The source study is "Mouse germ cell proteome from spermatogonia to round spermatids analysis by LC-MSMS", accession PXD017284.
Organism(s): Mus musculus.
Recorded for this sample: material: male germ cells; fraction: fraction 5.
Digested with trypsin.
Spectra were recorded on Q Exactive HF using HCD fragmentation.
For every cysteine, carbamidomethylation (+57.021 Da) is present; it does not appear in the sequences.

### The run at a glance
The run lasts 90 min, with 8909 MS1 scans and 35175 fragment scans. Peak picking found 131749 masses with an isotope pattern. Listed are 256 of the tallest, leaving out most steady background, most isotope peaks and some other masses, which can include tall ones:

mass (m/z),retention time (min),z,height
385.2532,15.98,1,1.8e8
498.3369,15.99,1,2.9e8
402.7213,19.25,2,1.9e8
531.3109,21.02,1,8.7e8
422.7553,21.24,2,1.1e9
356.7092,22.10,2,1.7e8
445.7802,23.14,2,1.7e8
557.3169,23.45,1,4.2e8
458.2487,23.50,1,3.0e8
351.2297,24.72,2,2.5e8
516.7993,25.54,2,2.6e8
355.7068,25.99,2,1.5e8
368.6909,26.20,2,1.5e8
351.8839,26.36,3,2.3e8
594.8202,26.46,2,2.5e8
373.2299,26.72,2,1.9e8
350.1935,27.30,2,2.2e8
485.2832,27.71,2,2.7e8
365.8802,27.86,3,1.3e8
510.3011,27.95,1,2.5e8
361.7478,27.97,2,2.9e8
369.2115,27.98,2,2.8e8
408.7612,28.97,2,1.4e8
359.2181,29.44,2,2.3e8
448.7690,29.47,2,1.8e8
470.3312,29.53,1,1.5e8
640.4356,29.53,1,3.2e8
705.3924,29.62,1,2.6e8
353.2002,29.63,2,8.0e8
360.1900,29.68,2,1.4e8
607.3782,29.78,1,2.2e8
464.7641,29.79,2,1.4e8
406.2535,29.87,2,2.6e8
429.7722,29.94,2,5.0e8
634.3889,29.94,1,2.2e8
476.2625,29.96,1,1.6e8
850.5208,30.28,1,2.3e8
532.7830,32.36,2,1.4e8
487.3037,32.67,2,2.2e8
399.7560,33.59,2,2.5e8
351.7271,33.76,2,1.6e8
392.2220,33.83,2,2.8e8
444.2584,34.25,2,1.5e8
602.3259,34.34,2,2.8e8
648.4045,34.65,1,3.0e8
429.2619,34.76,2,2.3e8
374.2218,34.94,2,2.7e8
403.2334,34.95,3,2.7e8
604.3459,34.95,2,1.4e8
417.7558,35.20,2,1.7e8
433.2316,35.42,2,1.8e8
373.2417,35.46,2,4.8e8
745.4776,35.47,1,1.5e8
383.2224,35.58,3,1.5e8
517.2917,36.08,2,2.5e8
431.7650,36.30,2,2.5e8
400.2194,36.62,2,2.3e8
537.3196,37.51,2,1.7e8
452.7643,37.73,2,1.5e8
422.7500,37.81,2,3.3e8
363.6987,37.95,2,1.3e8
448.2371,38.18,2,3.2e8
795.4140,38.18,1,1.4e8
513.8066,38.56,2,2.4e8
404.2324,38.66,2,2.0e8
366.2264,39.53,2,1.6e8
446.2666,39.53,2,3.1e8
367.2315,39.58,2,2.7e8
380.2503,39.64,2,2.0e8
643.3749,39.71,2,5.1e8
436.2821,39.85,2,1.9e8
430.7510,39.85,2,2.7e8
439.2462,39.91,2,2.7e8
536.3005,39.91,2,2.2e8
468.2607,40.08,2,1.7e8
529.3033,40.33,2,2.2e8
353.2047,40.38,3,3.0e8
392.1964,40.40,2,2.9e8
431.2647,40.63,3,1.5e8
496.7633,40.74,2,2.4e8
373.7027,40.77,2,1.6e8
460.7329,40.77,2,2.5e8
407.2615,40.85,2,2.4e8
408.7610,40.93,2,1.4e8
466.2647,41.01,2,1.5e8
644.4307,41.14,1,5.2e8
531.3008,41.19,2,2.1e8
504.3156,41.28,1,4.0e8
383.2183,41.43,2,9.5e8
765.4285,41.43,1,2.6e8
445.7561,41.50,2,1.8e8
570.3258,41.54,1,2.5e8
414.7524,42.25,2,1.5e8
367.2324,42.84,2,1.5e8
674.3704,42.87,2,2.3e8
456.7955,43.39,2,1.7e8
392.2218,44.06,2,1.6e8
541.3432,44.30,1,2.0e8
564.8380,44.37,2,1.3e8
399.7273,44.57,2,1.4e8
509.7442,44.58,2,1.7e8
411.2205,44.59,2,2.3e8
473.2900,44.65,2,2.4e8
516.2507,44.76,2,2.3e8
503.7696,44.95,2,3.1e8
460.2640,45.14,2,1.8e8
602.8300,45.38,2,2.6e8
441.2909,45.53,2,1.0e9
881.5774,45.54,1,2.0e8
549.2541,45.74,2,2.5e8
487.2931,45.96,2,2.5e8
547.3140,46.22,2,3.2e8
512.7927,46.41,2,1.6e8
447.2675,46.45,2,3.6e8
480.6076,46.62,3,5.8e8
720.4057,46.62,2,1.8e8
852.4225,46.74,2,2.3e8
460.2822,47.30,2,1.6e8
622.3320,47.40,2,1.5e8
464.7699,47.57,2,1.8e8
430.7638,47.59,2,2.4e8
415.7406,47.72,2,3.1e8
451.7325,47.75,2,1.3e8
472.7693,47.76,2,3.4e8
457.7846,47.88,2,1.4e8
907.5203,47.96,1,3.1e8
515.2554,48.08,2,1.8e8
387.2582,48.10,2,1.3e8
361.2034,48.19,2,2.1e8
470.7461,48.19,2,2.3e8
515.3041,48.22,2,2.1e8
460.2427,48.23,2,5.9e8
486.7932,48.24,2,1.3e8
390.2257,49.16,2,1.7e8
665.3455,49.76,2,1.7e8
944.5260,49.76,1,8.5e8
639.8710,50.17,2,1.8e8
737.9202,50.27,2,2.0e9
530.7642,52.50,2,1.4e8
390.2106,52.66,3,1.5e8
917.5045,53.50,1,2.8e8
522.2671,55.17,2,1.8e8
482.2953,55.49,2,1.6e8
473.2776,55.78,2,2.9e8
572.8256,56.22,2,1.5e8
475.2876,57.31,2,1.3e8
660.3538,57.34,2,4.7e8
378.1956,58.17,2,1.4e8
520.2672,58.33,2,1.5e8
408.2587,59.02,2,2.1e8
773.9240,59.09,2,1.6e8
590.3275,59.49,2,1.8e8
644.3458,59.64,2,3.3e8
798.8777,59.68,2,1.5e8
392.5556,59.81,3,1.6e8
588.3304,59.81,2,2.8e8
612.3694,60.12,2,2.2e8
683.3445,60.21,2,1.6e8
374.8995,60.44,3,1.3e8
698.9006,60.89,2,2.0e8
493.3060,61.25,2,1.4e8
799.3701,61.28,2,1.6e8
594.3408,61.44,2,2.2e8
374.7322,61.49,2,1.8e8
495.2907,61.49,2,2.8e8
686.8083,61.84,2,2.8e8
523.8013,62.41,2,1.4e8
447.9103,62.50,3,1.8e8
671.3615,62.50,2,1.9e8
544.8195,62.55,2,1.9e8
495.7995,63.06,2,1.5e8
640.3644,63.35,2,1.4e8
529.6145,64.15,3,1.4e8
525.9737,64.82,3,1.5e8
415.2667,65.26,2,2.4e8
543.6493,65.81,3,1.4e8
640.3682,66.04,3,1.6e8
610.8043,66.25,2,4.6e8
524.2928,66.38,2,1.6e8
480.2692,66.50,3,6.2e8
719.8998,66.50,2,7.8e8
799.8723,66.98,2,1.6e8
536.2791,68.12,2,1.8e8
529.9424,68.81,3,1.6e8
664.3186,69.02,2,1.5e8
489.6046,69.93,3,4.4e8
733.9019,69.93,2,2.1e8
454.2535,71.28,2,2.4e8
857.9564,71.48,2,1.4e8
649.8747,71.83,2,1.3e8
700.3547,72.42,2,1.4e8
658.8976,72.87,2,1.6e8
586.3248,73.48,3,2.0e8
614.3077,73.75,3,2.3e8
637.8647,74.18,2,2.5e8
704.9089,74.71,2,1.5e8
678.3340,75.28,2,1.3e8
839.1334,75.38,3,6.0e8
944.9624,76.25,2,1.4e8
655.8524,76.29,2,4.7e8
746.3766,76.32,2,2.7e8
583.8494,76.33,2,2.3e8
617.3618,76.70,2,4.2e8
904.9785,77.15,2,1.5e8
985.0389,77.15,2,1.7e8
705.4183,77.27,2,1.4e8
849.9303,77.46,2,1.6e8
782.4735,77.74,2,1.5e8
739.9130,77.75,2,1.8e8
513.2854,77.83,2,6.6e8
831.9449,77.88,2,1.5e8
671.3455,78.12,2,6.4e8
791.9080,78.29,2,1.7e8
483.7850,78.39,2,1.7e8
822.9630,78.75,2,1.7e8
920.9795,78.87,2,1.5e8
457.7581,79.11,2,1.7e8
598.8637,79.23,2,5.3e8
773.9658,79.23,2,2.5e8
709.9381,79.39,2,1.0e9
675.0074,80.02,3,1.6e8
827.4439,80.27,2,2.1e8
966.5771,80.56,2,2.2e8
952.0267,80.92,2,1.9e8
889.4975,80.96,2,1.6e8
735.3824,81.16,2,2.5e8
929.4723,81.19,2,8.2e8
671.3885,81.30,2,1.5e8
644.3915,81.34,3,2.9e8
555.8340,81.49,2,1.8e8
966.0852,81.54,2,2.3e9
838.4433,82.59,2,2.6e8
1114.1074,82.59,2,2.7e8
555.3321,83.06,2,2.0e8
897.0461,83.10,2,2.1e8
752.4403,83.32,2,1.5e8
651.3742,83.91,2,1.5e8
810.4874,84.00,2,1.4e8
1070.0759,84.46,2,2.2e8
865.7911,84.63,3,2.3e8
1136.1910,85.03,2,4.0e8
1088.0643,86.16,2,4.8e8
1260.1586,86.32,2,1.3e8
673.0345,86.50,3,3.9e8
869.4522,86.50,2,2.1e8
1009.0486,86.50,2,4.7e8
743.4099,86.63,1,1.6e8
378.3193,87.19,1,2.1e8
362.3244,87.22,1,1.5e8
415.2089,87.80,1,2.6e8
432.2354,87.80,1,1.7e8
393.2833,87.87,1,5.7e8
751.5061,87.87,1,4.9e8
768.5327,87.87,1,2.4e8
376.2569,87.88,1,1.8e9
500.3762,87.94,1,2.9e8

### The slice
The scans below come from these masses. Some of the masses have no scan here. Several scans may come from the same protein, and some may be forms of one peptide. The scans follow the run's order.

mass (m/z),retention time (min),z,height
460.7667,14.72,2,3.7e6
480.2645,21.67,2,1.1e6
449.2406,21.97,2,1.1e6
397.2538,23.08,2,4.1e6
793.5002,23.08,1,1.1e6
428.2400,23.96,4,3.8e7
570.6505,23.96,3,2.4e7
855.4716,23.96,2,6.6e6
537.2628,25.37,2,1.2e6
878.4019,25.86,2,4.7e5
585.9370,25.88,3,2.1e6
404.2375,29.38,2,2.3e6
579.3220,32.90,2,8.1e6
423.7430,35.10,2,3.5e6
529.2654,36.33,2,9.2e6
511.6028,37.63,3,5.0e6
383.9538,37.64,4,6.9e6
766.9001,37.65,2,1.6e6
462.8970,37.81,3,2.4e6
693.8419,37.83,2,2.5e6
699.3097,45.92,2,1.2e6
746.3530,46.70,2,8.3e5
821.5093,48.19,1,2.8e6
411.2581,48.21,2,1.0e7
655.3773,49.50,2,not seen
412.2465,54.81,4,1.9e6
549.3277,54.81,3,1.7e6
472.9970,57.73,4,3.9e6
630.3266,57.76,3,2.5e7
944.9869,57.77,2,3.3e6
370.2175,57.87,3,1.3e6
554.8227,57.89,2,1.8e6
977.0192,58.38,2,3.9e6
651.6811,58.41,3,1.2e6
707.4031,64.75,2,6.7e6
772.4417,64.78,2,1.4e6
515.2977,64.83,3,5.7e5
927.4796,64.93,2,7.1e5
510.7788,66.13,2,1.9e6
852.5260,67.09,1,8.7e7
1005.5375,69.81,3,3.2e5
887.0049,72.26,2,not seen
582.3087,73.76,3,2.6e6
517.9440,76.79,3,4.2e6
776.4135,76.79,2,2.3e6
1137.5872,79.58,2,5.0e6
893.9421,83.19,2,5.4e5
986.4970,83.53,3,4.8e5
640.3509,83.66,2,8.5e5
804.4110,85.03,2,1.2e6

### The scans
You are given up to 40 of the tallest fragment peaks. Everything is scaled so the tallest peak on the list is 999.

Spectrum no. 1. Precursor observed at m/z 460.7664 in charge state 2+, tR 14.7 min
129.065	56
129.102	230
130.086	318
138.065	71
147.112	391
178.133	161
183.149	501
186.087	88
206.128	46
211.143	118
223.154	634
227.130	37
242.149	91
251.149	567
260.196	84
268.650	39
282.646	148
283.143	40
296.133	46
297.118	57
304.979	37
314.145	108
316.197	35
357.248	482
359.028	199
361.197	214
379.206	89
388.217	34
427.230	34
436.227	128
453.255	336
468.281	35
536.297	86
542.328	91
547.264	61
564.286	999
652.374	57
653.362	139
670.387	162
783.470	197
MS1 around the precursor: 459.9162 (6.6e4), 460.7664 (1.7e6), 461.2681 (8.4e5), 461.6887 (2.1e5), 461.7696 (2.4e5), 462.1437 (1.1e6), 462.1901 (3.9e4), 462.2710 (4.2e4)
Assigned peaks: 147.112 y1 | 260.196 y2 | 357.248 y3 | 542.328 y5 | 670.387 y6 | 783.470 y7 | 251.149 b2 | 379.206 b3 | 436.227 b4 | 564.286 b5 | 282.646 b5++ | 129.102 y1-H2O | 130.086 y1-NH3 | 468.281 y4-NH3 | 653.362 y6-NH3 | 361.197 b3-H2O | 547.264 b5-NH3 | 223.154 a2 | 183.149 int PI-CO | 186.087 int QG | 211.143 int PI | 242.149 int LQ | 314.145 int QGQ | 427.230 int LQGQ
Proposed peptide: HLQGQPIK (99%)

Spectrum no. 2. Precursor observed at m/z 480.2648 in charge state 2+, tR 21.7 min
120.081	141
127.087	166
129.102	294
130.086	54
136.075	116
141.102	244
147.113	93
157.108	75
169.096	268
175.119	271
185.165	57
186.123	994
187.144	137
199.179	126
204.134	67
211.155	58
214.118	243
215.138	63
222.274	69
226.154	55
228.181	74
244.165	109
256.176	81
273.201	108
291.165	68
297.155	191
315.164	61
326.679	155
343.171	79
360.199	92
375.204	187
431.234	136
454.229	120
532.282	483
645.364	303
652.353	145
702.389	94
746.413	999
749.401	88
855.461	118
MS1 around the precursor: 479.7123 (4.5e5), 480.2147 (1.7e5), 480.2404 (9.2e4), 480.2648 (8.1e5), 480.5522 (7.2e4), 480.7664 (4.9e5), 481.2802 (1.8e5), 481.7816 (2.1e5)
Assigned peaks: 175.119 y1 | 360.199 y3 | 431.234 y4 | 532.282 y5 | 645.364 y6 | 746.413 y7 | 214.118 b2 | 315.164 b3 | 157.108 y1-H2O | 343.171 y3-NH3 | 297.155 b3-H2O | 186.123 a2 | 187.144 int TI-CO | 215.138 int TI
Proposed peptide: NVTITAGQR (99%)

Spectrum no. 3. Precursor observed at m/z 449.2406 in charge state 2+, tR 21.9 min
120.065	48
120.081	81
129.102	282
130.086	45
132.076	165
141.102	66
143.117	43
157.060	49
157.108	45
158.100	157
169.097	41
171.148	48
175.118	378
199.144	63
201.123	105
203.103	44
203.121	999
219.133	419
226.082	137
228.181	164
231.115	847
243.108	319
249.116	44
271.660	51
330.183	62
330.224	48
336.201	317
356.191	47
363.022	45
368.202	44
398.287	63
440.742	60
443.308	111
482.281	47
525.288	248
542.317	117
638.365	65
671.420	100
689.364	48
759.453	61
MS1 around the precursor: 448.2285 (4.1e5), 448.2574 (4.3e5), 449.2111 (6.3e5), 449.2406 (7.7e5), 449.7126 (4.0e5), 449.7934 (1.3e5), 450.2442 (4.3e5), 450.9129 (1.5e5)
Assigned peaks: nothing assigned
Proposed peptide: no reliable match

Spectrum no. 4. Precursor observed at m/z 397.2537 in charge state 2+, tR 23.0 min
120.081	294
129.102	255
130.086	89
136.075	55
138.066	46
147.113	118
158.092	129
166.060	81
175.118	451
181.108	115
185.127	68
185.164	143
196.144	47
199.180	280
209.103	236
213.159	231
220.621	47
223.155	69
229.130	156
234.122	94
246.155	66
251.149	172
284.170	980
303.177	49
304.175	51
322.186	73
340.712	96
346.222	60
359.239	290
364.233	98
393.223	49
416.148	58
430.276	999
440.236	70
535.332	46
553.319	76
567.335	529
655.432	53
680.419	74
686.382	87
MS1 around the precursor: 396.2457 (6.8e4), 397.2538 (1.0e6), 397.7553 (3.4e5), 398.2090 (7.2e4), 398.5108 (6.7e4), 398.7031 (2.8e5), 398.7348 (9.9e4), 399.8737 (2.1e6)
Assigned peaks: 175.118 y1 | 246.155 y2 | 359.239 y3 | 430.276 y4 | 567.335 y5 | 284.170 y5++ | 680.419 y6 | 340.712 y6++ | 364.233 b3 | 158.092 y1-NH3 | 229.130 y2-NH3 | 346.222 b3-H2O | 199.180 a2 | 181.108 int HA-CO | 185.127 int AL | 209.103 int HA | 223.155 int LH-CO | 251.149 int LH | 322.186 int LHA | 393.223 int HALA
Proposed peptide: LLHALAR (99%)

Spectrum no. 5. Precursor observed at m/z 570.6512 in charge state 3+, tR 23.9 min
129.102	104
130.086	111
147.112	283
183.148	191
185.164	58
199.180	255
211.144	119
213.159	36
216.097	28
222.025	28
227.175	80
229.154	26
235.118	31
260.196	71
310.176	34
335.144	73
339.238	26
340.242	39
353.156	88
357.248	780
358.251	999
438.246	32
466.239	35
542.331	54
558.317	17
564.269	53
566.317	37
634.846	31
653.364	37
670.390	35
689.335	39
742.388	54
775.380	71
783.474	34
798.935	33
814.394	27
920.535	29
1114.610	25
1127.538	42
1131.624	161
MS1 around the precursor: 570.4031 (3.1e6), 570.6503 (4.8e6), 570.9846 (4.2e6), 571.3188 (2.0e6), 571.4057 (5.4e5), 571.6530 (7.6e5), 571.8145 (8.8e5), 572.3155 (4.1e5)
Against scan 1, this peptide measures about 789.41 Da heavier. The peaks in common include that scan's y1, y2, y3, y5, y6 and y7.
Assigned peaks: 147.112 y1 | 260.196 y2 | 357.248 y3 | 542.331 y5 | 670.390 y6 | 783.474 y7 | 920.535 y8 | 1131.624 y10 | 566.317 y10++ | 634.846 y11++ | 742.388 y13++ | 798.935 y14++ | 227.175 b2 | 129.102 y1-H2O | 130.086 y1-NH3 | 339.238 y3-H2O | 653.364 y6-NH3 | 1114.610 y10-NH3 | 199.180 a2 | 183.148 int PI-CO | 211.144 int PI | 216.097 int SQ | 235.118 int HP | 335.144 int SQH-H2O | 353.156 int SQH | 466.239 int LSQH
Proposed peptide: ILSQHPNHLQGQPIK (99%)

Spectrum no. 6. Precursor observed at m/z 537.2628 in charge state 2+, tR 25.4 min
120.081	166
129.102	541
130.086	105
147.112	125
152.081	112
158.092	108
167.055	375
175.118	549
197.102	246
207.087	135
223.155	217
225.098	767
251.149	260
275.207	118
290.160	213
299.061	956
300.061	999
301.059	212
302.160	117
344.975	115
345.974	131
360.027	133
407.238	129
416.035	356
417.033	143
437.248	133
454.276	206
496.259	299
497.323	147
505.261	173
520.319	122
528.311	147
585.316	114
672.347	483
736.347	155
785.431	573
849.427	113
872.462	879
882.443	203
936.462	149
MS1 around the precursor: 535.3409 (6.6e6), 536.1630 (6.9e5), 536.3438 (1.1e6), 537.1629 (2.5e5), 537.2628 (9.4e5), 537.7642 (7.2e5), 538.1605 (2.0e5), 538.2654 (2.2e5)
Assigned peaks: 175.118 y1 | 736.347 y6 | 849.427 y7 | 936.462 y8 | 225.098 b2 | 158.092 y1-NH3 | 585.316 y5-CH4SO | 672.347 y6-CH4SO | 785.431 y7-CH4SO | 872.462 y8-CH4SO | 207.087 b2-H2O | 197.102 a2 | 505.261 precursor-CH4SO++
Proposed peptide: HSISM[+15.9949]PVMR (80%) / HSISMPVM[+15.9949]R (15%)

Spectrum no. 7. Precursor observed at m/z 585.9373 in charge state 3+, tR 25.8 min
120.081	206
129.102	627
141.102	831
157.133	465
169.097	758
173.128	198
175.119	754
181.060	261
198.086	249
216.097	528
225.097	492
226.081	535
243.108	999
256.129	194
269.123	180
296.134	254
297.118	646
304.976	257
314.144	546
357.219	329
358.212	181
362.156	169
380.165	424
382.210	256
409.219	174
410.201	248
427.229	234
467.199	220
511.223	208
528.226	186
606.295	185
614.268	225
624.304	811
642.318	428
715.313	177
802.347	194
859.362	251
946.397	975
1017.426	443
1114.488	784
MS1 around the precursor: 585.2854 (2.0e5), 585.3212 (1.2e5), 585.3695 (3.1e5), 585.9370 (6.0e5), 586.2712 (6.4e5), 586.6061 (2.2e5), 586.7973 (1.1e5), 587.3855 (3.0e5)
Assigned peaks: 380.165 y3 | 467.199 y4 | 614.268 y5 | 715.313 y6 | 802.347 y7 | 859.362 y8 | 946.397 y9 | 1017.426 y10 | 1114.488 y11 | 243.108 b2 | 314.144 b3 | 427.229 b4 | 642.318 b6 | 362.156 y3-H2O | 225.097 b2-H2O | 226.081 b2-NH3 | 296.134 b3-H2O | 297.118 b3-NH3 | 409.219 b4-H2O | 410.201 b4-NH3 | 624.304 b6-H2O | 141.102 int PA-CO | 169.097 int PA | 198.086 int SQ-H2O | 216.097 int SQ | 256.129 int PAS | 120.081 imm F
Proposed peptide: QNAISQPASGSTFSHHS (99%)

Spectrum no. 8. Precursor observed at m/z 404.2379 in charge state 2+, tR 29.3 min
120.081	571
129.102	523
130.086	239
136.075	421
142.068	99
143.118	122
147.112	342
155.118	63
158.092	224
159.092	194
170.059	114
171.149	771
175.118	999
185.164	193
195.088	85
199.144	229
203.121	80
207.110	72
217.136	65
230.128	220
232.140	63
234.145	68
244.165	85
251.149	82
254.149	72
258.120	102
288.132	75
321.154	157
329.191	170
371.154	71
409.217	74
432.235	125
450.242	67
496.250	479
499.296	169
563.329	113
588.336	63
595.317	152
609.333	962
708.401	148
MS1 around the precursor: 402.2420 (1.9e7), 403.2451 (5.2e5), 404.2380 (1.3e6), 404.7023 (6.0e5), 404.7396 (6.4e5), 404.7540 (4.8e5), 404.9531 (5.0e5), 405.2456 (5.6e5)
Assigned peaks: 175.118 y1 | 409.217 y3 | 609.333 y5 | 708.401 y6 | 199.144 b2 | 158.092 y1-NH3 | 321.154 y2-NH3 | 171.149 a2 | 136.075 imm Y
Proposed peptide: VVSLAYR (35%)

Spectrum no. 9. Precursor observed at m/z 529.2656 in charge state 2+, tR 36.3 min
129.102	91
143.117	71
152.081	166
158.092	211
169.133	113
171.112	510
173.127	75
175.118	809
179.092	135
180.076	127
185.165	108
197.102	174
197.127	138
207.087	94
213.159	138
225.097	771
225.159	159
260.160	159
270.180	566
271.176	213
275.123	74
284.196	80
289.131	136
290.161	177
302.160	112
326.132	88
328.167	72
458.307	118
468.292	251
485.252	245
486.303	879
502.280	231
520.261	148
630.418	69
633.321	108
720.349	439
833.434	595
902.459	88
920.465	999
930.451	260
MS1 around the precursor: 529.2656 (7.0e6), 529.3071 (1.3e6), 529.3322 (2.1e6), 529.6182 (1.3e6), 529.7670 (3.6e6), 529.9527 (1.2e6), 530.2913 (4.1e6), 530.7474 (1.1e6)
Assigned peaks: 175.118 y1 | 502.280 y4 | 633.321 y5 | 720.349 y6 | 833.434 y7 | 920.465 y8 | 225.097 b2 | 158.092 y1-NH3 | 289.131 y2-NH3 | 485.252 y4-NH3 | 902.459 y8-H2O | 207.087 b2-H2O | 197.102 a2 | 520.261 precursor-H2O++ | 169.133 int PV-CO | 197.127 int PV | 328.167 int MPV
Proposed peptide: HSISMPVMR (99%)

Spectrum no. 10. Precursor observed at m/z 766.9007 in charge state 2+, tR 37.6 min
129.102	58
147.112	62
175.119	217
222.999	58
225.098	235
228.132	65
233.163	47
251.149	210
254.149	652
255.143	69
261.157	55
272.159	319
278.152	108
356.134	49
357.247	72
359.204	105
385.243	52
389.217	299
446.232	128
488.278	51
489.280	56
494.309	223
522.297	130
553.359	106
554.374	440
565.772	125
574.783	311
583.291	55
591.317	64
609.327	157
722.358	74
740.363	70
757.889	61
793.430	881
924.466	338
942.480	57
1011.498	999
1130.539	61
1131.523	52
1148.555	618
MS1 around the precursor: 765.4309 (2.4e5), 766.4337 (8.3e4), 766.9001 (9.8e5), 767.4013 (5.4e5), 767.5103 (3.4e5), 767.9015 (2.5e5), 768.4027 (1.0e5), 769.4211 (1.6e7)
Assigned peaks: 175.119 y1 | 359.204 y3 | 446.232 y4 | 583.291 y5 | 793.430 y7 | 924.466 y8 | 1011.498 y9 | 1148.555 y10 | 574.783 y10++ | 272.159 b3 | 385.243 b4 | 522.297 b5 | 609.327 b6 | 740.363 b7 | 255.143 y2-NH3 | 1130.539 y10-H2O | 1131.523 y10-NH3 | 565.772 y10-H2O++ | 254.149 b3-H2O | 591.317 b6-H2O | 722.358 b7-H2O | 357.247 a4 | 494.309 a5 | 757.889 precursor-H2O++ | 225.098 int HS | 251.149 int LH | 356.134 int HSM
Proposed peptide: ASLLHSMPLHSSPR (99%)

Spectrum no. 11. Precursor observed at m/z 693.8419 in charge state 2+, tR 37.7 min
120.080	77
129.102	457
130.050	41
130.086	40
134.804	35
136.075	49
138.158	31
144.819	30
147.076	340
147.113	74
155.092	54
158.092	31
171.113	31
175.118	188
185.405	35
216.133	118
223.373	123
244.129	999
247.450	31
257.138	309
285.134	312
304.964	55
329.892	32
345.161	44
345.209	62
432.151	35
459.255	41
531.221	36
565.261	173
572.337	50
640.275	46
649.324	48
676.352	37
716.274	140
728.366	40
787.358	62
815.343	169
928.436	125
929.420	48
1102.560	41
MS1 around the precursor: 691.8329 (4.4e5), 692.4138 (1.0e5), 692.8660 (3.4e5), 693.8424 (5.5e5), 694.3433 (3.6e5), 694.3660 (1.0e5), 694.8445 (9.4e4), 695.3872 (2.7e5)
Assigned peaks: 147.076 y1 | 244.129 y2 | 459.255 y4 | 572.337 y5 | 1102.560 y10 | 285.134 b2 | 716.274 b6 | 815.343 b7 | 928.436 b8 | 130.050 y1-NH3 | 257.138 a2 | 787.358 a7 | 216.133 int SK | 432.151 int GENM | 120.080 imm F
Proposed peptide: HFGENMVISKPQ (99%)

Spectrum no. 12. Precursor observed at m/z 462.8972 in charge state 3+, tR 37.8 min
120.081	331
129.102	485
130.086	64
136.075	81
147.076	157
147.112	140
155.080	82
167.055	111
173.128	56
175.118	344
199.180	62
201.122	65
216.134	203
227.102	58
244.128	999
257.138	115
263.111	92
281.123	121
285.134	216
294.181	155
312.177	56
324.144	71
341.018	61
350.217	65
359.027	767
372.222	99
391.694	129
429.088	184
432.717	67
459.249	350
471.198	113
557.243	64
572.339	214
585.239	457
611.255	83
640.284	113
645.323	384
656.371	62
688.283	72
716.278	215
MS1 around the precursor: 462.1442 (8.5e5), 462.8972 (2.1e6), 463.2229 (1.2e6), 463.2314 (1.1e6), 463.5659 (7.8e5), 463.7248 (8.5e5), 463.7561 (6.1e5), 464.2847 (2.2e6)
Same neutral mass as scan 11, in a different charge state and at about the same time. Shared peaks include that scan's b2, b6, y1, y2, y4 and y5.
Assigned peaks: 147.076 y1 | 244.128 y2 | 372.222 y3 | 459.249 y4 | 572.339 y5 | 285.134 b2 | 471.198 b4 | 585.239 b5 | 716.278 b6 | 227.102 y2-NH3 | 324.144 b3-H2O | 257.138 a2 | 557.243 a5 | 688.283 a6 | 173.128 int IS-CO | 201.122 int IS | 216.134 int SK | 120.081 imm F
Proposed peptide: HFGENMVISKPQ (99%)

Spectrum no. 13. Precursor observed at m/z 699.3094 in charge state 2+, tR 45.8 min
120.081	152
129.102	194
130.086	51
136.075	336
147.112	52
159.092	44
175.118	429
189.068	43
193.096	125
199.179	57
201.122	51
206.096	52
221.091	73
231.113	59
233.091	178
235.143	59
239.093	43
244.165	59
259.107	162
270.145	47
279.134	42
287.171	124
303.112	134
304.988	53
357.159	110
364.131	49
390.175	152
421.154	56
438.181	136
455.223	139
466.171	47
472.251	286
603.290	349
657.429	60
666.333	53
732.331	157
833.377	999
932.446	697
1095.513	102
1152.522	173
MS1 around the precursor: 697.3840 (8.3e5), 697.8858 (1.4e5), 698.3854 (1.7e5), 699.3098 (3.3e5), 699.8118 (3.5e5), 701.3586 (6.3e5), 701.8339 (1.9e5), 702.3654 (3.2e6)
Assigned peaks: 175.118 y1 | 472.251 y4 | 603.290 y5 | 732.331 y6 | 833.377 y7 | 932.446 y8 | 1095.513 y9 | 1152.522 y10 | 303.112 b4 | 466.171 b5 | 455.223 y4-NH3 | 438.181 a5 | 189.068 int GM | 193.096 int GY-CO | 201.122 int VT | 221.091 int GY | 136.075 imm Y
Proposed peptide: GGMGYVTEMPAER (99%)

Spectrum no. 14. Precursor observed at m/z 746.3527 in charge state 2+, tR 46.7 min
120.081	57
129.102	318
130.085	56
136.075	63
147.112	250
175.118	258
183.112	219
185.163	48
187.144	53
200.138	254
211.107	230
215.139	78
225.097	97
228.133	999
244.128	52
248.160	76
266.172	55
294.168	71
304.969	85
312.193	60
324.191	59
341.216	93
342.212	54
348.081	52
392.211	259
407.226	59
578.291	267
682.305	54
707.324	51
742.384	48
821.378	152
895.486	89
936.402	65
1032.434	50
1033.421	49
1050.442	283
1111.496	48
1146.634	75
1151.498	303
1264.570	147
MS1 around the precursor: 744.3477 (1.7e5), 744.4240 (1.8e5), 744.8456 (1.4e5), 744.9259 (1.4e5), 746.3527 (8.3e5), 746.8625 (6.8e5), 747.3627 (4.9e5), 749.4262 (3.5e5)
Assigned peaks: 147.112 y1 | 248.160 y2 | 392.211 y4 | 578.291 y5 | 707.324 y6 | 821.378 y7 | 936.402 y8 | 1050.442 y9 | 1151.498 y10 | 1264.570 y11 | 228.133 b2 | 341.216 b3 | 129.102 y1-H2O | 130.085 y1-NH3 | 1032.434 y9-H2O | 1033.421 y9-NH3 | 211.107 b2-NH3 | 324.191 b3-NH3 | 200.138 a2 | 187.144 int LT-CO | 215.139 int LT
Proposed peptide: LNLTNDNEWGSTK (99%)

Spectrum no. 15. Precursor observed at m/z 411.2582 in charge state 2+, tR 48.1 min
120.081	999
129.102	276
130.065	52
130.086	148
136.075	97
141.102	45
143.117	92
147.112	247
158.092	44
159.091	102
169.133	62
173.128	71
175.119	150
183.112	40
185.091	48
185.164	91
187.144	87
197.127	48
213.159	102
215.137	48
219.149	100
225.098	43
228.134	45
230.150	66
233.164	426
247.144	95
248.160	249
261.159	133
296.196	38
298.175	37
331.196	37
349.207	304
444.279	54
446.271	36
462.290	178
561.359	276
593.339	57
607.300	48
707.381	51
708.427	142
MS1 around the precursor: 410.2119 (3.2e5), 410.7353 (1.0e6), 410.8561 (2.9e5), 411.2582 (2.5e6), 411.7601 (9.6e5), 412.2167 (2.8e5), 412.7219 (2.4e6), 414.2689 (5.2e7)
Assigned peaks: 147.112 y1 | 248.160 y2 | 349.207 y3 | 462.290 y4 | 561.359 y5 | 708.427 y6 | 261.159 b2 | 129.102 y1-H2O | 130.086 y1-NH3 | 230.150 y2-H2O | 331.196 y3-H2O | 444.279 y4-H2O | 233.164 a2 | 185.164 int VL-CO | 187.144 int LT-CO | 197.127 int LT-H2O | 213.159 int VL | 215.137 int LT | 219.149 int FV-CO | 247.144 int FV | 120.081 imm F
Proposed peptide: LFVLTTK (99%)

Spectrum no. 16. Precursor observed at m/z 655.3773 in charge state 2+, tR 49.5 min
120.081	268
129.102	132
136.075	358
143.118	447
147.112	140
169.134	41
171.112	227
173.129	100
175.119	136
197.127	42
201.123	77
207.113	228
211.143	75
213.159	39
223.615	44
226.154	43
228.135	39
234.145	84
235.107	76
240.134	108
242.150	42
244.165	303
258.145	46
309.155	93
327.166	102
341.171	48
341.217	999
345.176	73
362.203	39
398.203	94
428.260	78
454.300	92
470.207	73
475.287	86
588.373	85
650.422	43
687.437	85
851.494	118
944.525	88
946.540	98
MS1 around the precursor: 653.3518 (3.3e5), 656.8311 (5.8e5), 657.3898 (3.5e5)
Assigned peaks: 147.112 y1 | 244.165 y2 | 341.217 y3 | 454.300 y4 | 650.422 y6 | 851.494 y8 | 171.112 b2 | 258.145 b3 | 345.176 b4 | 129.102 y1-H2O | 226.154 y2-H2O | 240.134 b3-H2O | 327.166 b4-H2O | 143.118 a2 | 169.134 int PV-CO | 173.129 int LS-CO | 197.127 int PV | 201.123 int LS | 211.143 int LP | 213.159 int VL | 398.203 int SNPV
Proposed peptide: GLSSISNPVLPPK selected as M+1 (99%)

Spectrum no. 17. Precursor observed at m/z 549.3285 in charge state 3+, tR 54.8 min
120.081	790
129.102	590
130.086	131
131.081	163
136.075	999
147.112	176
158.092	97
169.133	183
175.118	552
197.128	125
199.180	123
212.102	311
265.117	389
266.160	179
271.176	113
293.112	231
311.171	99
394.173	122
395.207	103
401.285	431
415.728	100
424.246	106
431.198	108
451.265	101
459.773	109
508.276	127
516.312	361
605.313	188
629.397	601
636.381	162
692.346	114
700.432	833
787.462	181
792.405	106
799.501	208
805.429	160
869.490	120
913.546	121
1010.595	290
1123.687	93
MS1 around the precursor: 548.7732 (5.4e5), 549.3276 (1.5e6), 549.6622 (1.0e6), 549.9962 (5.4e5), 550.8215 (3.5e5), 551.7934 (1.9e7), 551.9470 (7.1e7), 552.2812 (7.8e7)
Assigned peaks: 175.118 y1 | 401.285 y3 | 516.312 y4 | 629.397 y5 | 700.432 y6 | 799.501 y7 | 913.546 y8 | 1010.595 y9 | 1123.687 y10 | 395.207 b3 | 636.381 b5 | 424.246 b7++ | 158.092 y1-NH3 | 271.176 y2-NH3 | 415.728 b7-NH3++ | 212.102 int PN | 266.160 int HK | 311.171 int PNV
Proposed peptide: KEHKLPNVALDLLR (99%)

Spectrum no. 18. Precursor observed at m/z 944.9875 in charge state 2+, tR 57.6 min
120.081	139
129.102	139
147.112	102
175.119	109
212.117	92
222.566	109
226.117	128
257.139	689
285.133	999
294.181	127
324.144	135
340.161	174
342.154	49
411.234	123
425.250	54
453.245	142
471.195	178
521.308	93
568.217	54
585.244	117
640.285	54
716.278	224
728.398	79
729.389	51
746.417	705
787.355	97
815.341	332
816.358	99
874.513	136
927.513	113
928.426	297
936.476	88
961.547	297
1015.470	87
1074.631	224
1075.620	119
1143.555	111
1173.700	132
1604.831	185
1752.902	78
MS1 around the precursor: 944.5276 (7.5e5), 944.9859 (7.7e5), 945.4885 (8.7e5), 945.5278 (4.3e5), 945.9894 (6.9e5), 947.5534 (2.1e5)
Compared with scan 12, this peptide measures about 502.29 Da heavier. The peaks in common include scan 12's b2, b4, b5 and b6. Shifted by that mass: scan 12's y2 to 746.417 (y6 here), y3 to 874.513 (y7 here), y4 to 961.547 (y8 here), y5 to 1074.631 (y9 here).
Assigned peaks: 147.112 y1 | 294.181 y2 | 521.308 y4 | 746.417 y6 | 874.513 y7 | 961.547 y8 | 1074.631 y9 | 1173.700 y10 | 1604.831 y14 | 285.133 b2 | 342.154 b3 | 471.195 b4 | 585.244 b5 | 716.278 b6 | 815.341 b7 | 928.426 b8 | 1015.470 b9 | 1143.555 b10 | 129.102 y1-H2O | 729.389 y6-NH3 | 324.144 b3-H2O | 568.217 b5-NH3 | 257.139 a2 | 787.355 a7 | 936.476 precursor-NH3++ | 226.117 int PQ | 340.161 int PQN | 453.245 int PQNL | 120.081 imm F
Proposed peptide: HFGENMVISKPQNLFK (99%)

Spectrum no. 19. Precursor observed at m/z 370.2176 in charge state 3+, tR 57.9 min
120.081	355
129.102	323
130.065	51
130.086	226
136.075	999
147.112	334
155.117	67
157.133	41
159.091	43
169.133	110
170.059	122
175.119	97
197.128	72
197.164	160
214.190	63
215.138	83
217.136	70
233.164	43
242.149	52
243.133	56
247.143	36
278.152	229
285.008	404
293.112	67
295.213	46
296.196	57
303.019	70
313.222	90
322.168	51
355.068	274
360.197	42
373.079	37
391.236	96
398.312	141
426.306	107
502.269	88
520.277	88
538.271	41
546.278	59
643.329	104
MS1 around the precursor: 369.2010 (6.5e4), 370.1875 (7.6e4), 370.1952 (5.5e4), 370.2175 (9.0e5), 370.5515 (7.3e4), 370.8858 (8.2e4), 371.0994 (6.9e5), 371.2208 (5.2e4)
Assigned peaks: 147.112 y1 | 278.152 y2 | 391.236 y3 | 520.277 y4 | 313.222 b3 | 426.306 b4 | 129.102 y1-H2O | 130.086 y1-NH3 | 502.269 y4-H2O | 295.213 b3-H2O | 296.196 b3-NH3 | 214.190 a2 | 398.312 a4 | 215.138 int EL-CO | 243.133 int EL | 293.112 int YE | 136.075 imm Y
Proposed peptide: KIALYELMK (99%)

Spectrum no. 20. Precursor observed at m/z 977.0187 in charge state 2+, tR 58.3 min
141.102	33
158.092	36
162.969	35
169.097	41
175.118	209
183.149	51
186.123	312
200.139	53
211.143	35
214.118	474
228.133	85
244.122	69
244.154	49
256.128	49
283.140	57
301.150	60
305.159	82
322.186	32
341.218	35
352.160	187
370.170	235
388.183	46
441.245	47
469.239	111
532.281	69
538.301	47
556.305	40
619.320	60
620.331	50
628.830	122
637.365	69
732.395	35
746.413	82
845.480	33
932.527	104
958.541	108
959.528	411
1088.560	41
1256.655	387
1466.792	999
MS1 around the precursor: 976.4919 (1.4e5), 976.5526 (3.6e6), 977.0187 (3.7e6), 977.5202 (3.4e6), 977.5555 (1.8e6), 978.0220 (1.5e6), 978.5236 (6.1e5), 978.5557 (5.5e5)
Compared with scan 2, this peptide measures about 993.51 Da heavier. The peaks in common include that scan's b2, y1, y5 and y7.
Assigned peaks: 175.118 y1 | 532.281 y5 | 746.413 y7 | 845.480 y8 | 959.528 y9 | 1088.560 y10 | 1256.655 y12 | 628.830 y12++ | 1466.792 y14 | 214.118 b2 | 301.150 b3 | 388.183 b4 | 158.092 y1-NH3 | 283.140 b3-H2O | 370.170 b4-H2O | 469.239 b5-H2O | 186.123 a2 | 141.102 int PA-CO | 169.097 int PA | 183.149 int PL-CO | 211.143 int PL
Proposed peptide: NVSSVPLPAENVTITAGQR (99%)

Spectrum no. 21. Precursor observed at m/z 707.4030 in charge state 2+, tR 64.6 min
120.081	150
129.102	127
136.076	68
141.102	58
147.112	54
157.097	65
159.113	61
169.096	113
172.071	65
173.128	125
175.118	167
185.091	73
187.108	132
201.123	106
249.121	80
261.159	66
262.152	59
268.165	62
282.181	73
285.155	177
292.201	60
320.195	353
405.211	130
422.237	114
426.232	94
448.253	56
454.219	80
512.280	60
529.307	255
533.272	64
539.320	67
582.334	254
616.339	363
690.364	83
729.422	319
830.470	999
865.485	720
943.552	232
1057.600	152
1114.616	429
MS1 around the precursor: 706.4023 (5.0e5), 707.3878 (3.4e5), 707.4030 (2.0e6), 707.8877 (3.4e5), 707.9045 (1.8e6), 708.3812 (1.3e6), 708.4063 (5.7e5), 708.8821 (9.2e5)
Assigned peaks: 175.118 y1 | 262.152 y2 | 529.307 y5 | 616.339 y6 | 729.422 y7 | 830.470 y8 | 943.552 y9 | 1057.600 y10 | 1114.616 y11 | 187.108 b2 | 512.280 y5-NH3 | 169.096 b2-H2O | 282.181 b3-H2O | 159.113 a2 | 157.097 int SP-CO | 172.071 int GN | 173.128 int SI-CO | 185.091 int SP | 201.123 int SI | 268.165 int PAV | 285.155 int IGN
Proposed peptide: VSIGNITLSPAVSR (99%)

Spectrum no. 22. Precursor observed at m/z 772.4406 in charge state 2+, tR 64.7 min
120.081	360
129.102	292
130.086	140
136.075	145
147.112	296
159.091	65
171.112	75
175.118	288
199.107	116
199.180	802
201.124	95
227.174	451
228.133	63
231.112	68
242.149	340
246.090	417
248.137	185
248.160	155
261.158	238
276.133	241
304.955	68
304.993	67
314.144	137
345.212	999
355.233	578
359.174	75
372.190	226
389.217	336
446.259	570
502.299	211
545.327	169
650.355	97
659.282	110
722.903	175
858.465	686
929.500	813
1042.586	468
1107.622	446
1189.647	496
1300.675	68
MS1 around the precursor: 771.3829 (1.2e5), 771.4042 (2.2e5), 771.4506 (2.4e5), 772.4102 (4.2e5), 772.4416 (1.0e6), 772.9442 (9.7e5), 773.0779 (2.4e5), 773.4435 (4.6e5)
Assigned peaks: 147.112 y1 | 248.160 y2 | 345.212 y3 | 446.259 y4 | 545.327 y5 | 858.465 y8 | 929.500 y9 | 1042.586 y10 | 1189.647 y11 | 227.174 b2 | 355.233 b3 | 502.299 b4 | 129.102 y1-H2O | 130.086 y1-NH3 | 1300.675 y12-NH3 | 650.355 y12-H2O++ | 199.180 a2 | 171.112 int TP-CO | 199.107 int TP | 201.124 int VT | 228.133 int QV | 242.149 int LQ | 248.137 int QF-CO | 261.158 int FL | 276.133 int QF | 314.144 int GQQ | 389.217 int LQF | 120.081 imm F
Proposed peptide: LLQFLAGQQVTPTK (99%)

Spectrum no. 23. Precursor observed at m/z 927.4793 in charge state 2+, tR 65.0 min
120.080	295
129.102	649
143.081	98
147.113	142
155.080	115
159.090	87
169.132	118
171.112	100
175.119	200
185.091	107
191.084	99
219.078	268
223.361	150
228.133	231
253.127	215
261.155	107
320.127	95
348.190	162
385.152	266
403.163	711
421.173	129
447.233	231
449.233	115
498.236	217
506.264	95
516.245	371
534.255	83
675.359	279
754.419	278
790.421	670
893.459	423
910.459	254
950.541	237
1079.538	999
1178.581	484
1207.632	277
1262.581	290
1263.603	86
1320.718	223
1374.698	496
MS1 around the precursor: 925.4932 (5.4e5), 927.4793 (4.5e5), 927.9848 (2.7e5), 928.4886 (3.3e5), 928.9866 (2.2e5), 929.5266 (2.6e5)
Assigned peaks: 147.113 y1 | 261.155 y2 | 348.190 y3 | 449.233 y4 | 1079.538 y10 | 1207.632 y11 | 1320.718 y12 | 219.078 b2 | 320.127 b3 | 421.173 b4 | 534.255 b5 | 129.102 y1-H2O | 403.163 b4-H2O | 516.245 b5-H2O | 191.084 a2 | 506.264 a5 | 120.080 imm F
Proposed peptide: SMTTILKPSADFLTSNK (99%)

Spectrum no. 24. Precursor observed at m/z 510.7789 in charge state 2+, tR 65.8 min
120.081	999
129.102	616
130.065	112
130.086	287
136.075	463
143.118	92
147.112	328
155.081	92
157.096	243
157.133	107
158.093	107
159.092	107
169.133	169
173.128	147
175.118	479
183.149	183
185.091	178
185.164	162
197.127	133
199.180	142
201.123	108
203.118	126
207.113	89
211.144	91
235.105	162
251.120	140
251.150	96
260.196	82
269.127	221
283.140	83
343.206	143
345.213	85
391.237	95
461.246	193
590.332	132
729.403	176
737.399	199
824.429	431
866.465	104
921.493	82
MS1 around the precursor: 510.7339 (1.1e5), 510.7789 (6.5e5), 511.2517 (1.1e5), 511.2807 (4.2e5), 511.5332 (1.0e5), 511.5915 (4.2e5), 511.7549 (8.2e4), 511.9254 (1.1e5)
Assigned peaks: 147.112 y1 | 260.196 y2 | 391.237 y3 | 590.332 y5 | 737.399 y6 | 824.429 y7 | 921.493 y8 | 461.246 y8++ | 197.127 b2 | 129.102 y1-H2O | 130.086 y1-NH3 | 169.133 a2 | 120.081 imm F
Proposed peptide: VPSFAQMLK (99%)

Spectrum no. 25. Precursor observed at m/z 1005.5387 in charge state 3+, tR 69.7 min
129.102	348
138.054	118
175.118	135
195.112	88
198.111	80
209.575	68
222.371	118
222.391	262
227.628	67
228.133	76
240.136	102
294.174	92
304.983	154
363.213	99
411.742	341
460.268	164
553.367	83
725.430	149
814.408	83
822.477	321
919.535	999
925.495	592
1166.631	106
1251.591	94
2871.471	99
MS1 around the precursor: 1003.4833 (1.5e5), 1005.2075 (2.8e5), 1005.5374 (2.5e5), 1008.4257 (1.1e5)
Assigned peaks: 175.118 y1 | 725.430 y7 | 363.213 y7++ | 822.477 y8 | 411.742 y8++ | 919.535 y9 | 460.268 y9++ | 240.136 b3-H2O | 195.112 int PP | 228.133 int IN
Proposed peptide: LSGINEIPRPFSPPVTSNTSPPPTAPLAR selected as M+1 (60%)

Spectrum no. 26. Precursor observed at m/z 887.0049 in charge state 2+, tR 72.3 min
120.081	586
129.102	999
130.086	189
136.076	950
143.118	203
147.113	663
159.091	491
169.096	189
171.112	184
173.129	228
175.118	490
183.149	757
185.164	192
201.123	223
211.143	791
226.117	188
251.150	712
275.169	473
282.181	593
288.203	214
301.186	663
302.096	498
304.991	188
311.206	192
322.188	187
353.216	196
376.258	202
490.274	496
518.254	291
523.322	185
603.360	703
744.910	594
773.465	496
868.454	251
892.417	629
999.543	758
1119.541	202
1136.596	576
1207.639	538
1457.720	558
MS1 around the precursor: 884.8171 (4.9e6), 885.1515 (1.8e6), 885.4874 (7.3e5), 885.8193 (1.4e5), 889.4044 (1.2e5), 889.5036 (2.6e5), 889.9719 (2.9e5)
Assigned peaks: 147.113 y1 | 275.169 y3 | 518.254 y6 | 999.543 y11 | 1136.596 y12 | 1207.639 y13 | 744.910 y16++ | 171.112 b2 | 773.465 b8 | 129.102 y1-H2O | 130.086 y1-NH3 | 201.123 y2-NH3 | 868.454 y10-H2O | 143.118 a2 | 282.181 int PLA | 322.188 int AHL | 353.216 int PLAA | 490.274 int PLAAH | 603.360 int PLAAHL
Proposed peptide: LGLPLAAHLPASLGGEGAK selected as M+1 (90%)

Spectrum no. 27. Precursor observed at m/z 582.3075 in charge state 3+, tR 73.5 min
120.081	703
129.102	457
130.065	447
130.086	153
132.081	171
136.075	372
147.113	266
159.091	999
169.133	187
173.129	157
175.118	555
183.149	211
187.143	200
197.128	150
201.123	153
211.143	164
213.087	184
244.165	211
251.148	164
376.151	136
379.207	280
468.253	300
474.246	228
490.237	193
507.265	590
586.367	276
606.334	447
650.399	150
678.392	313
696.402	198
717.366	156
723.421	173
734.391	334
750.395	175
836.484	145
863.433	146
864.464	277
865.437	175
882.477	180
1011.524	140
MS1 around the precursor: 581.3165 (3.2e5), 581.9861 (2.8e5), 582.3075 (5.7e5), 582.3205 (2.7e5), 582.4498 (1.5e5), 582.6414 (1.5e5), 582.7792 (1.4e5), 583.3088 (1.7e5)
Assigned peaks: 175.118 y1 | 379.207 y3 | 507.265 y4 | 606.334 y5 | 734.391 y6 | 863.433 y7 | 696.402 b6 | 882.477 b7 | 1011.524 b8 | 490.237 y4-NH3 | 717.366 y6-NH3 | 468.253 b4-H2O | 678.392 b6-H2O | 864.464 b7-H2O | 173.129 int SL-CO | 183.149 int PL-CO | 201.123 int SL | 211.143 int PL | 120.081 imm F | 159.091 imm W
Proposed peptide: ESLRPLWEQVQGFR (99%)

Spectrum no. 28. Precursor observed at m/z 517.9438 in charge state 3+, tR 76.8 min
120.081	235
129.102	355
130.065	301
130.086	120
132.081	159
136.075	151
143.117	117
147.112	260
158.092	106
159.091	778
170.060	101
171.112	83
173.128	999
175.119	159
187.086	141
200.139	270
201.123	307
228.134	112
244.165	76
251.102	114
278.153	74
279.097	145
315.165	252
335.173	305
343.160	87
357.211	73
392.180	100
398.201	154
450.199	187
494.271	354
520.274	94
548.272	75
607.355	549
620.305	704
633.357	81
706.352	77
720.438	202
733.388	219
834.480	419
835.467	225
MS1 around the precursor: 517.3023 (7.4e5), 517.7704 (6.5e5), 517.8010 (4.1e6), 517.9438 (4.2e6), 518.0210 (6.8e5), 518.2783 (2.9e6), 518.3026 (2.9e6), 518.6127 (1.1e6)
Assigned peaks: 147.112 y1 | 278.153 y2 | 335.173 y3 | 450.199 y4 | 620.305 y6 | 733.388 y7 | 357.211 b3 | 520.274 b4 | 633.357 b5 | 129.102 y1-H2O | 130.086 y1-NH3 | 343.160 int GLDG | 392.180 int DYL | 136.075 imm Y | 159.091 imm W
Proposed peptide: IKDYLWLGLDGMK (99%)
Likely also present: SLNILTAFR, 2+, precursor 517.80. Ions: 175.119 y1 | 201.123 b2 | 315.165 b3 | 494.271 y4 | 607.355 y5 | 720.438 y6 | 834.480 y7

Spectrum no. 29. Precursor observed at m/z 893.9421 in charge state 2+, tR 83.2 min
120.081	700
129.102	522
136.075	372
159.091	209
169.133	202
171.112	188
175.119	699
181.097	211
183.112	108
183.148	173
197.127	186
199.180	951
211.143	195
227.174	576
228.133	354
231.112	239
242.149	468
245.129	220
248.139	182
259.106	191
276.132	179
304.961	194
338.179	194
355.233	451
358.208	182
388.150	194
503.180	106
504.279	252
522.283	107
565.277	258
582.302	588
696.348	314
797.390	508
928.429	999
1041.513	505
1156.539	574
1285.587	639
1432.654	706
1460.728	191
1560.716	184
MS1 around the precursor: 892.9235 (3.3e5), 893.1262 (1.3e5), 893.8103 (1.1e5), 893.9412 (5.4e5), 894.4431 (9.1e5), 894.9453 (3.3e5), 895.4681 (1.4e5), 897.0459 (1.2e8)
Assigned peaks: 175.119 y1 | 338.179 y2 | 582.302 y4 | 696.348 y5 | 797.390 y6 | 928.429 y7 | 1041.513 y8 | 1156.539 y9 | 1285.587 y10 | 1432.654 y11 | 1560.716 y12 | 227.174 b2 | 355.233 b3 | 565.277 y4-NH3 | 199.180 a2 | 242.149 int LQ | 245.129 int IM | 248.139 int QF-CO | 276.132 int QF | 120.081 imm F | 136.075 imm Y
Proposed peptide: ILQFEDIMTNPFYR (99%)

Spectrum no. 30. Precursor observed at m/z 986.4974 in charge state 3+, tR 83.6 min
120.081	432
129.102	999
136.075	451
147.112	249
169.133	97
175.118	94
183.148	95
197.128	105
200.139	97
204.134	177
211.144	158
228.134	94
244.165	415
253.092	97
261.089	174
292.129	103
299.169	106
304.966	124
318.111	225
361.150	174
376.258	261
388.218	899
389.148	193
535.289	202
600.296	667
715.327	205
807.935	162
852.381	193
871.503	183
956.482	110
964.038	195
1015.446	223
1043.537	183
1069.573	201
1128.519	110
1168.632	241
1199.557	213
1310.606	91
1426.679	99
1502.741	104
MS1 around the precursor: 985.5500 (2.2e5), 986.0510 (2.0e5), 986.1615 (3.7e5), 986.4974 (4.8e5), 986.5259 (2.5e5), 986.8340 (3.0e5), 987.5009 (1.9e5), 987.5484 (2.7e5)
Assigned peaks: 147.112 y1 | 204.134 y2 | 388.218 y4 | 600.296 y6 | 715.327 y7 | 852.381 y8 | 1015.446 y9 | 1128.519 y10 | 1199.557 y11 | 1426.679 y13 | 261.089 b2 | 318.111 b3 | 389.148 b4 | 956.482 b9 | 1069.573 b10 | 535.289 b10++ | 1168.632 b11 | 129.102 y1-H2O | 1310.606 y12-NH3 | 361.150 a4 | 200.139 int AK | 228.134 int VQ | 253.092 int HD | 292.129 int YQ | 299.169 int QAV | 136.075 imm Y
Proposed peptide: MEGAKPTLQLVYQAVQALYHDPDPSGK selected as M+1 (99%)

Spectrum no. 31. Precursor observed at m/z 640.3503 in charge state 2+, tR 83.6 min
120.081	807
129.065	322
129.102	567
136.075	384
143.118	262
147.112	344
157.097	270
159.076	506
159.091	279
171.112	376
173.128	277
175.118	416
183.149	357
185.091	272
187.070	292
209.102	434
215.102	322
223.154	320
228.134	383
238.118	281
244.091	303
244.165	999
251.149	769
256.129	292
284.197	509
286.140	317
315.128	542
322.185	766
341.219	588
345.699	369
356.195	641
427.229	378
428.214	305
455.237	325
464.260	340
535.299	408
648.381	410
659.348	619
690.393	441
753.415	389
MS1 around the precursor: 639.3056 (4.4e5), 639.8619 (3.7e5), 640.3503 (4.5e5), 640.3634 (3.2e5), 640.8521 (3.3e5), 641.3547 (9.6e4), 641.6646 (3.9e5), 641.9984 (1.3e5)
Assigned peaks: 356.195 y3 | 427.229 y4 | 753.415 y8 | 129.065 b2 | 228.134 b3
Proposed peptide: GAVDALAAALAHIS (70%)

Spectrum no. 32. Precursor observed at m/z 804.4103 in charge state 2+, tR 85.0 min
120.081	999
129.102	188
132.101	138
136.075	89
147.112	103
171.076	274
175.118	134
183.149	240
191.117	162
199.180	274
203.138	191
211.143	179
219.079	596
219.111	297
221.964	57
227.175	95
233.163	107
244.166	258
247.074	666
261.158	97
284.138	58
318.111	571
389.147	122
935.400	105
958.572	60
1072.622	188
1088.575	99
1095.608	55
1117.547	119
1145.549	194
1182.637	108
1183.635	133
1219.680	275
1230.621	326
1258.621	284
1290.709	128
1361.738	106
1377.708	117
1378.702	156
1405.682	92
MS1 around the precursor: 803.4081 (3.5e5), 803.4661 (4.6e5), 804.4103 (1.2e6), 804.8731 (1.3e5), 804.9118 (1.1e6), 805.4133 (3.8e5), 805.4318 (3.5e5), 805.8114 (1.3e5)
Assigned peaks: 132.101 y1 | 203.138 y2 | 958.572 y8 | 1072.622 y9 | 1219.680 y10 | 1290.709 y11 | 1361.738 y12 | 247.074 b2 | 318.111 b3 | 389.147 b4 | 935.400 b8 | 1145.549 b10 | 1258.621 b11 | 1405.682 b12 | 219.079 a2 | 1117.547 a10 | 1230.621 a11 | 183.149 int PI-CO | 191.117 int AF-CO | 199.180 int II-CO | 211.143 int PI | 219.111 int AF | 227.175 int II | 233.163 int IF-CO | 261.158 int IF | 120.081 imm F
Proposed peptide: DMAAFNERPIIFAL (99%)

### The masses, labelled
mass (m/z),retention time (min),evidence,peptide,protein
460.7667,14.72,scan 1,HLQGQPIK,Mybbp1a
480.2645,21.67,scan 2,NVTITAGQR,Ubap2l
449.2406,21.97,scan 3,not assigned,-
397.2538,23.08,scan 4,LLHALAR,Tnpo3
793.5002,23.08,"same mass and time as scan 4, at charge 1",LLHALAR,Tnpo3
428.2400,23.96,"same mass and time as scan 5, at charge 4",ILSQHPNHLQGQPIK,Mybbp1a
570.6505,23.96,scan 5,ILSQHPNHLQGQPIK,Mybbp1a
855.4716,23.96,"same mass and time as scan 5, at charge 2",ILSQHPNHLQGQPIK,Mybbp1a
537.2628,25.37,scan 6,HSISM[+15.9949]PVMR (site uncertain),Tpd52l2
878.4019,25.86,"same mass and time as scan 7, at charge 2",QNAISQPASGSTFSHHS,Ubap2l
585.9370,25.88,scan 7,QNAISQPASGSTFSHHS,Ubap2l
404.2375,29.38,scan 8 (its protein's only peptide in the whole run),VVSLAYR (only a guess),"Kctd19, if the peptide is right (rests on one peptide)"
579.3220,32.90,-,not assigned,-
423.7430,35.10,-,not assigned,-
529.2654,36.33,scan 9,HSISMPVMR,Tpd52l2
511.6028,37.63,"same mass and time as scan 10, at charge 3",ASLLHSMPLHSSPR,Clasp2
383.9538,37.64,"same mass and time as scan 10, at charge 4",ASLLHSMPLHSSPR,Clasp2
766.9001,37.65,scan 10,ASLLHSMPLHSSPR,Clasp2
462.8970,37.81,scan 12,HFGENMVISKPQ,Mybbp1a
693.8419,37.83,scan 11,HFGENMVISKPQ,Mybbp1a
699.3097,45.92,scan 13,GGMGYVTEMPAER,Acads
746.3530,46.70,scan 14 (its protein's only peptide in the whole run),LNLTNDNEWGSTK,Wapl (rests on one peptide)
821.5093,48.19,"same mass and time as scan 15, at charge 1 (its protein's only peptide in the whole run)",LFVLTTK,Nudcd1 (rests on one peptide)
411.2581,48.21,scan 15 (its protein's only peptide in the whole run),LFVLTTK,Nudcd1 (rests on one peptide)
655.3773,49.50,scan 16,GLSSISNPVLPPK selected as M+1,Adad1
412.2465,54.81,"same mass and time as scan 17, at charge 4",KEHKLPNVALDLLR,Mybbp1a
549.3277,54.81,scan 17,KEHKLPNVALDLLR,Mybbp1a
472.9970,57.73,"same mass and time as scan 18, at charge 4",HFGENMVISKPQNLFK,Mybbp1a
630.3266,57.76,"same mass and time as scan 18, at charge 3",HFGENMVISKPQNLFK,Mybbp1a
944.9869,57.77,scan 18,HFGENMVISKPQNLFK,Mybbp1a
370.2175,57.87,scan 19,KIALYELMK,Clasp2
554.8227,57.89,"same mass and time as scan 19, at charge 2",KIALYELMK,Clasp2
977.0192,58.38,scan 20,NVSSVPLPAENVTITAGQR,Ubap2l
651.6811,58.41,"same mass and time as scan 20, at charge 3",NVSSVPLPAENVTITAGQR,Ubap2l
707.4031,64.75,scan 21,VSIGNITLSPAVSR,Fcho2
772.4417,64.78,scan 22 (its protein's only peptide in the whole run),LLQFLAGQQVTPTK,Hus1 (rests on one peptide)
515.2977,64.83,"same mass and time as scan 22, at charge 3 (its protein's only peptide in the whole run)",LLQFLAGQQVTPTK,Hus1 (rests on one peptide)
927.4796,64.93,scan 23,SMTTILKPSADFLTSNK,Dock9
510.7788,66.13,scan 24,VPSFAQMLK,Adad1
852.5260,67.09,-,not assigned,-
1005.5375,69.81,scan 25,LSGINEIPRPFSPPVTSNTSPPPTAPLAR selected as M+1 (uncertain),"Fcho2, if the peptide is right"
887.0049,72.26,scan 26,LGLPLAAHLPASLGGEGAK selected as M+1,Adad1
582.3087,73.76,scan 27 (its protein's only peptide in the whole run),ESLRPLWEQVQGFR,Ppt2 (rests on one peptide)
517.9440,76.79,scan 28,IKDYLWLGLDGMK,Lss
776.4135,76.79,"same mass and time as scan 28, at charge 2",IKDYLWLGLDGMK,Lss
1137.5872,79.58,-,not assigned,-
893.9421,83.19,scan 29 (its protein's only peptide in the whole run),ILQFEDIMTNPFYR,Snx25 (rests on one peptide)
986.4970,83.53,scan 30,MEGAKPTLQLVYQAVQALYHDPDPSGK selected as M+1,Tnpo3
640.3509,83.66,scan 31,GAVDALAAALAHIS (uncertain),"Ddx50, if the peptide is right"
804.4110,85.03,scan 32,DMAAFNERPIIFAL,Me1

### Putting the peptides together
- Scans 1, 5, 11, 12, 17 and 18: 5 peptides of Myb-binding protein 1A (Mybbp1a, Q7TPV4). These scans cover residues 163-177, 258-271 and 330-345 of its 1344 residues.
- Scans 2, 7 and 20: 3 peptides of Ubiquitin-associated protein 2-like (Ubap2l, Q80X50). These scans cover residues 283-301 and 341-357 of its 1107 residues.
- Scans 4 and 30: 2 peptides of Transportin-3 (Tnpo3, Q6P2B1). These scans cover residues 1-27 and 372-378 of its 923 residues.
- Scans 10 and 19: 2 peptides of CLIP-associating protein 2 (Clasp2, Q8BRT1). These scans cover residues 994-1007 and 1070-1078 of its 1286 residues.
- Scans 16, 24 and 26: 3 peptides of Adenosine deaminase domain-containing protein 1 (Adad1, Q5SUE7). These scans cover residues 17-35, 55-63 and 110-122 of its 619 residues.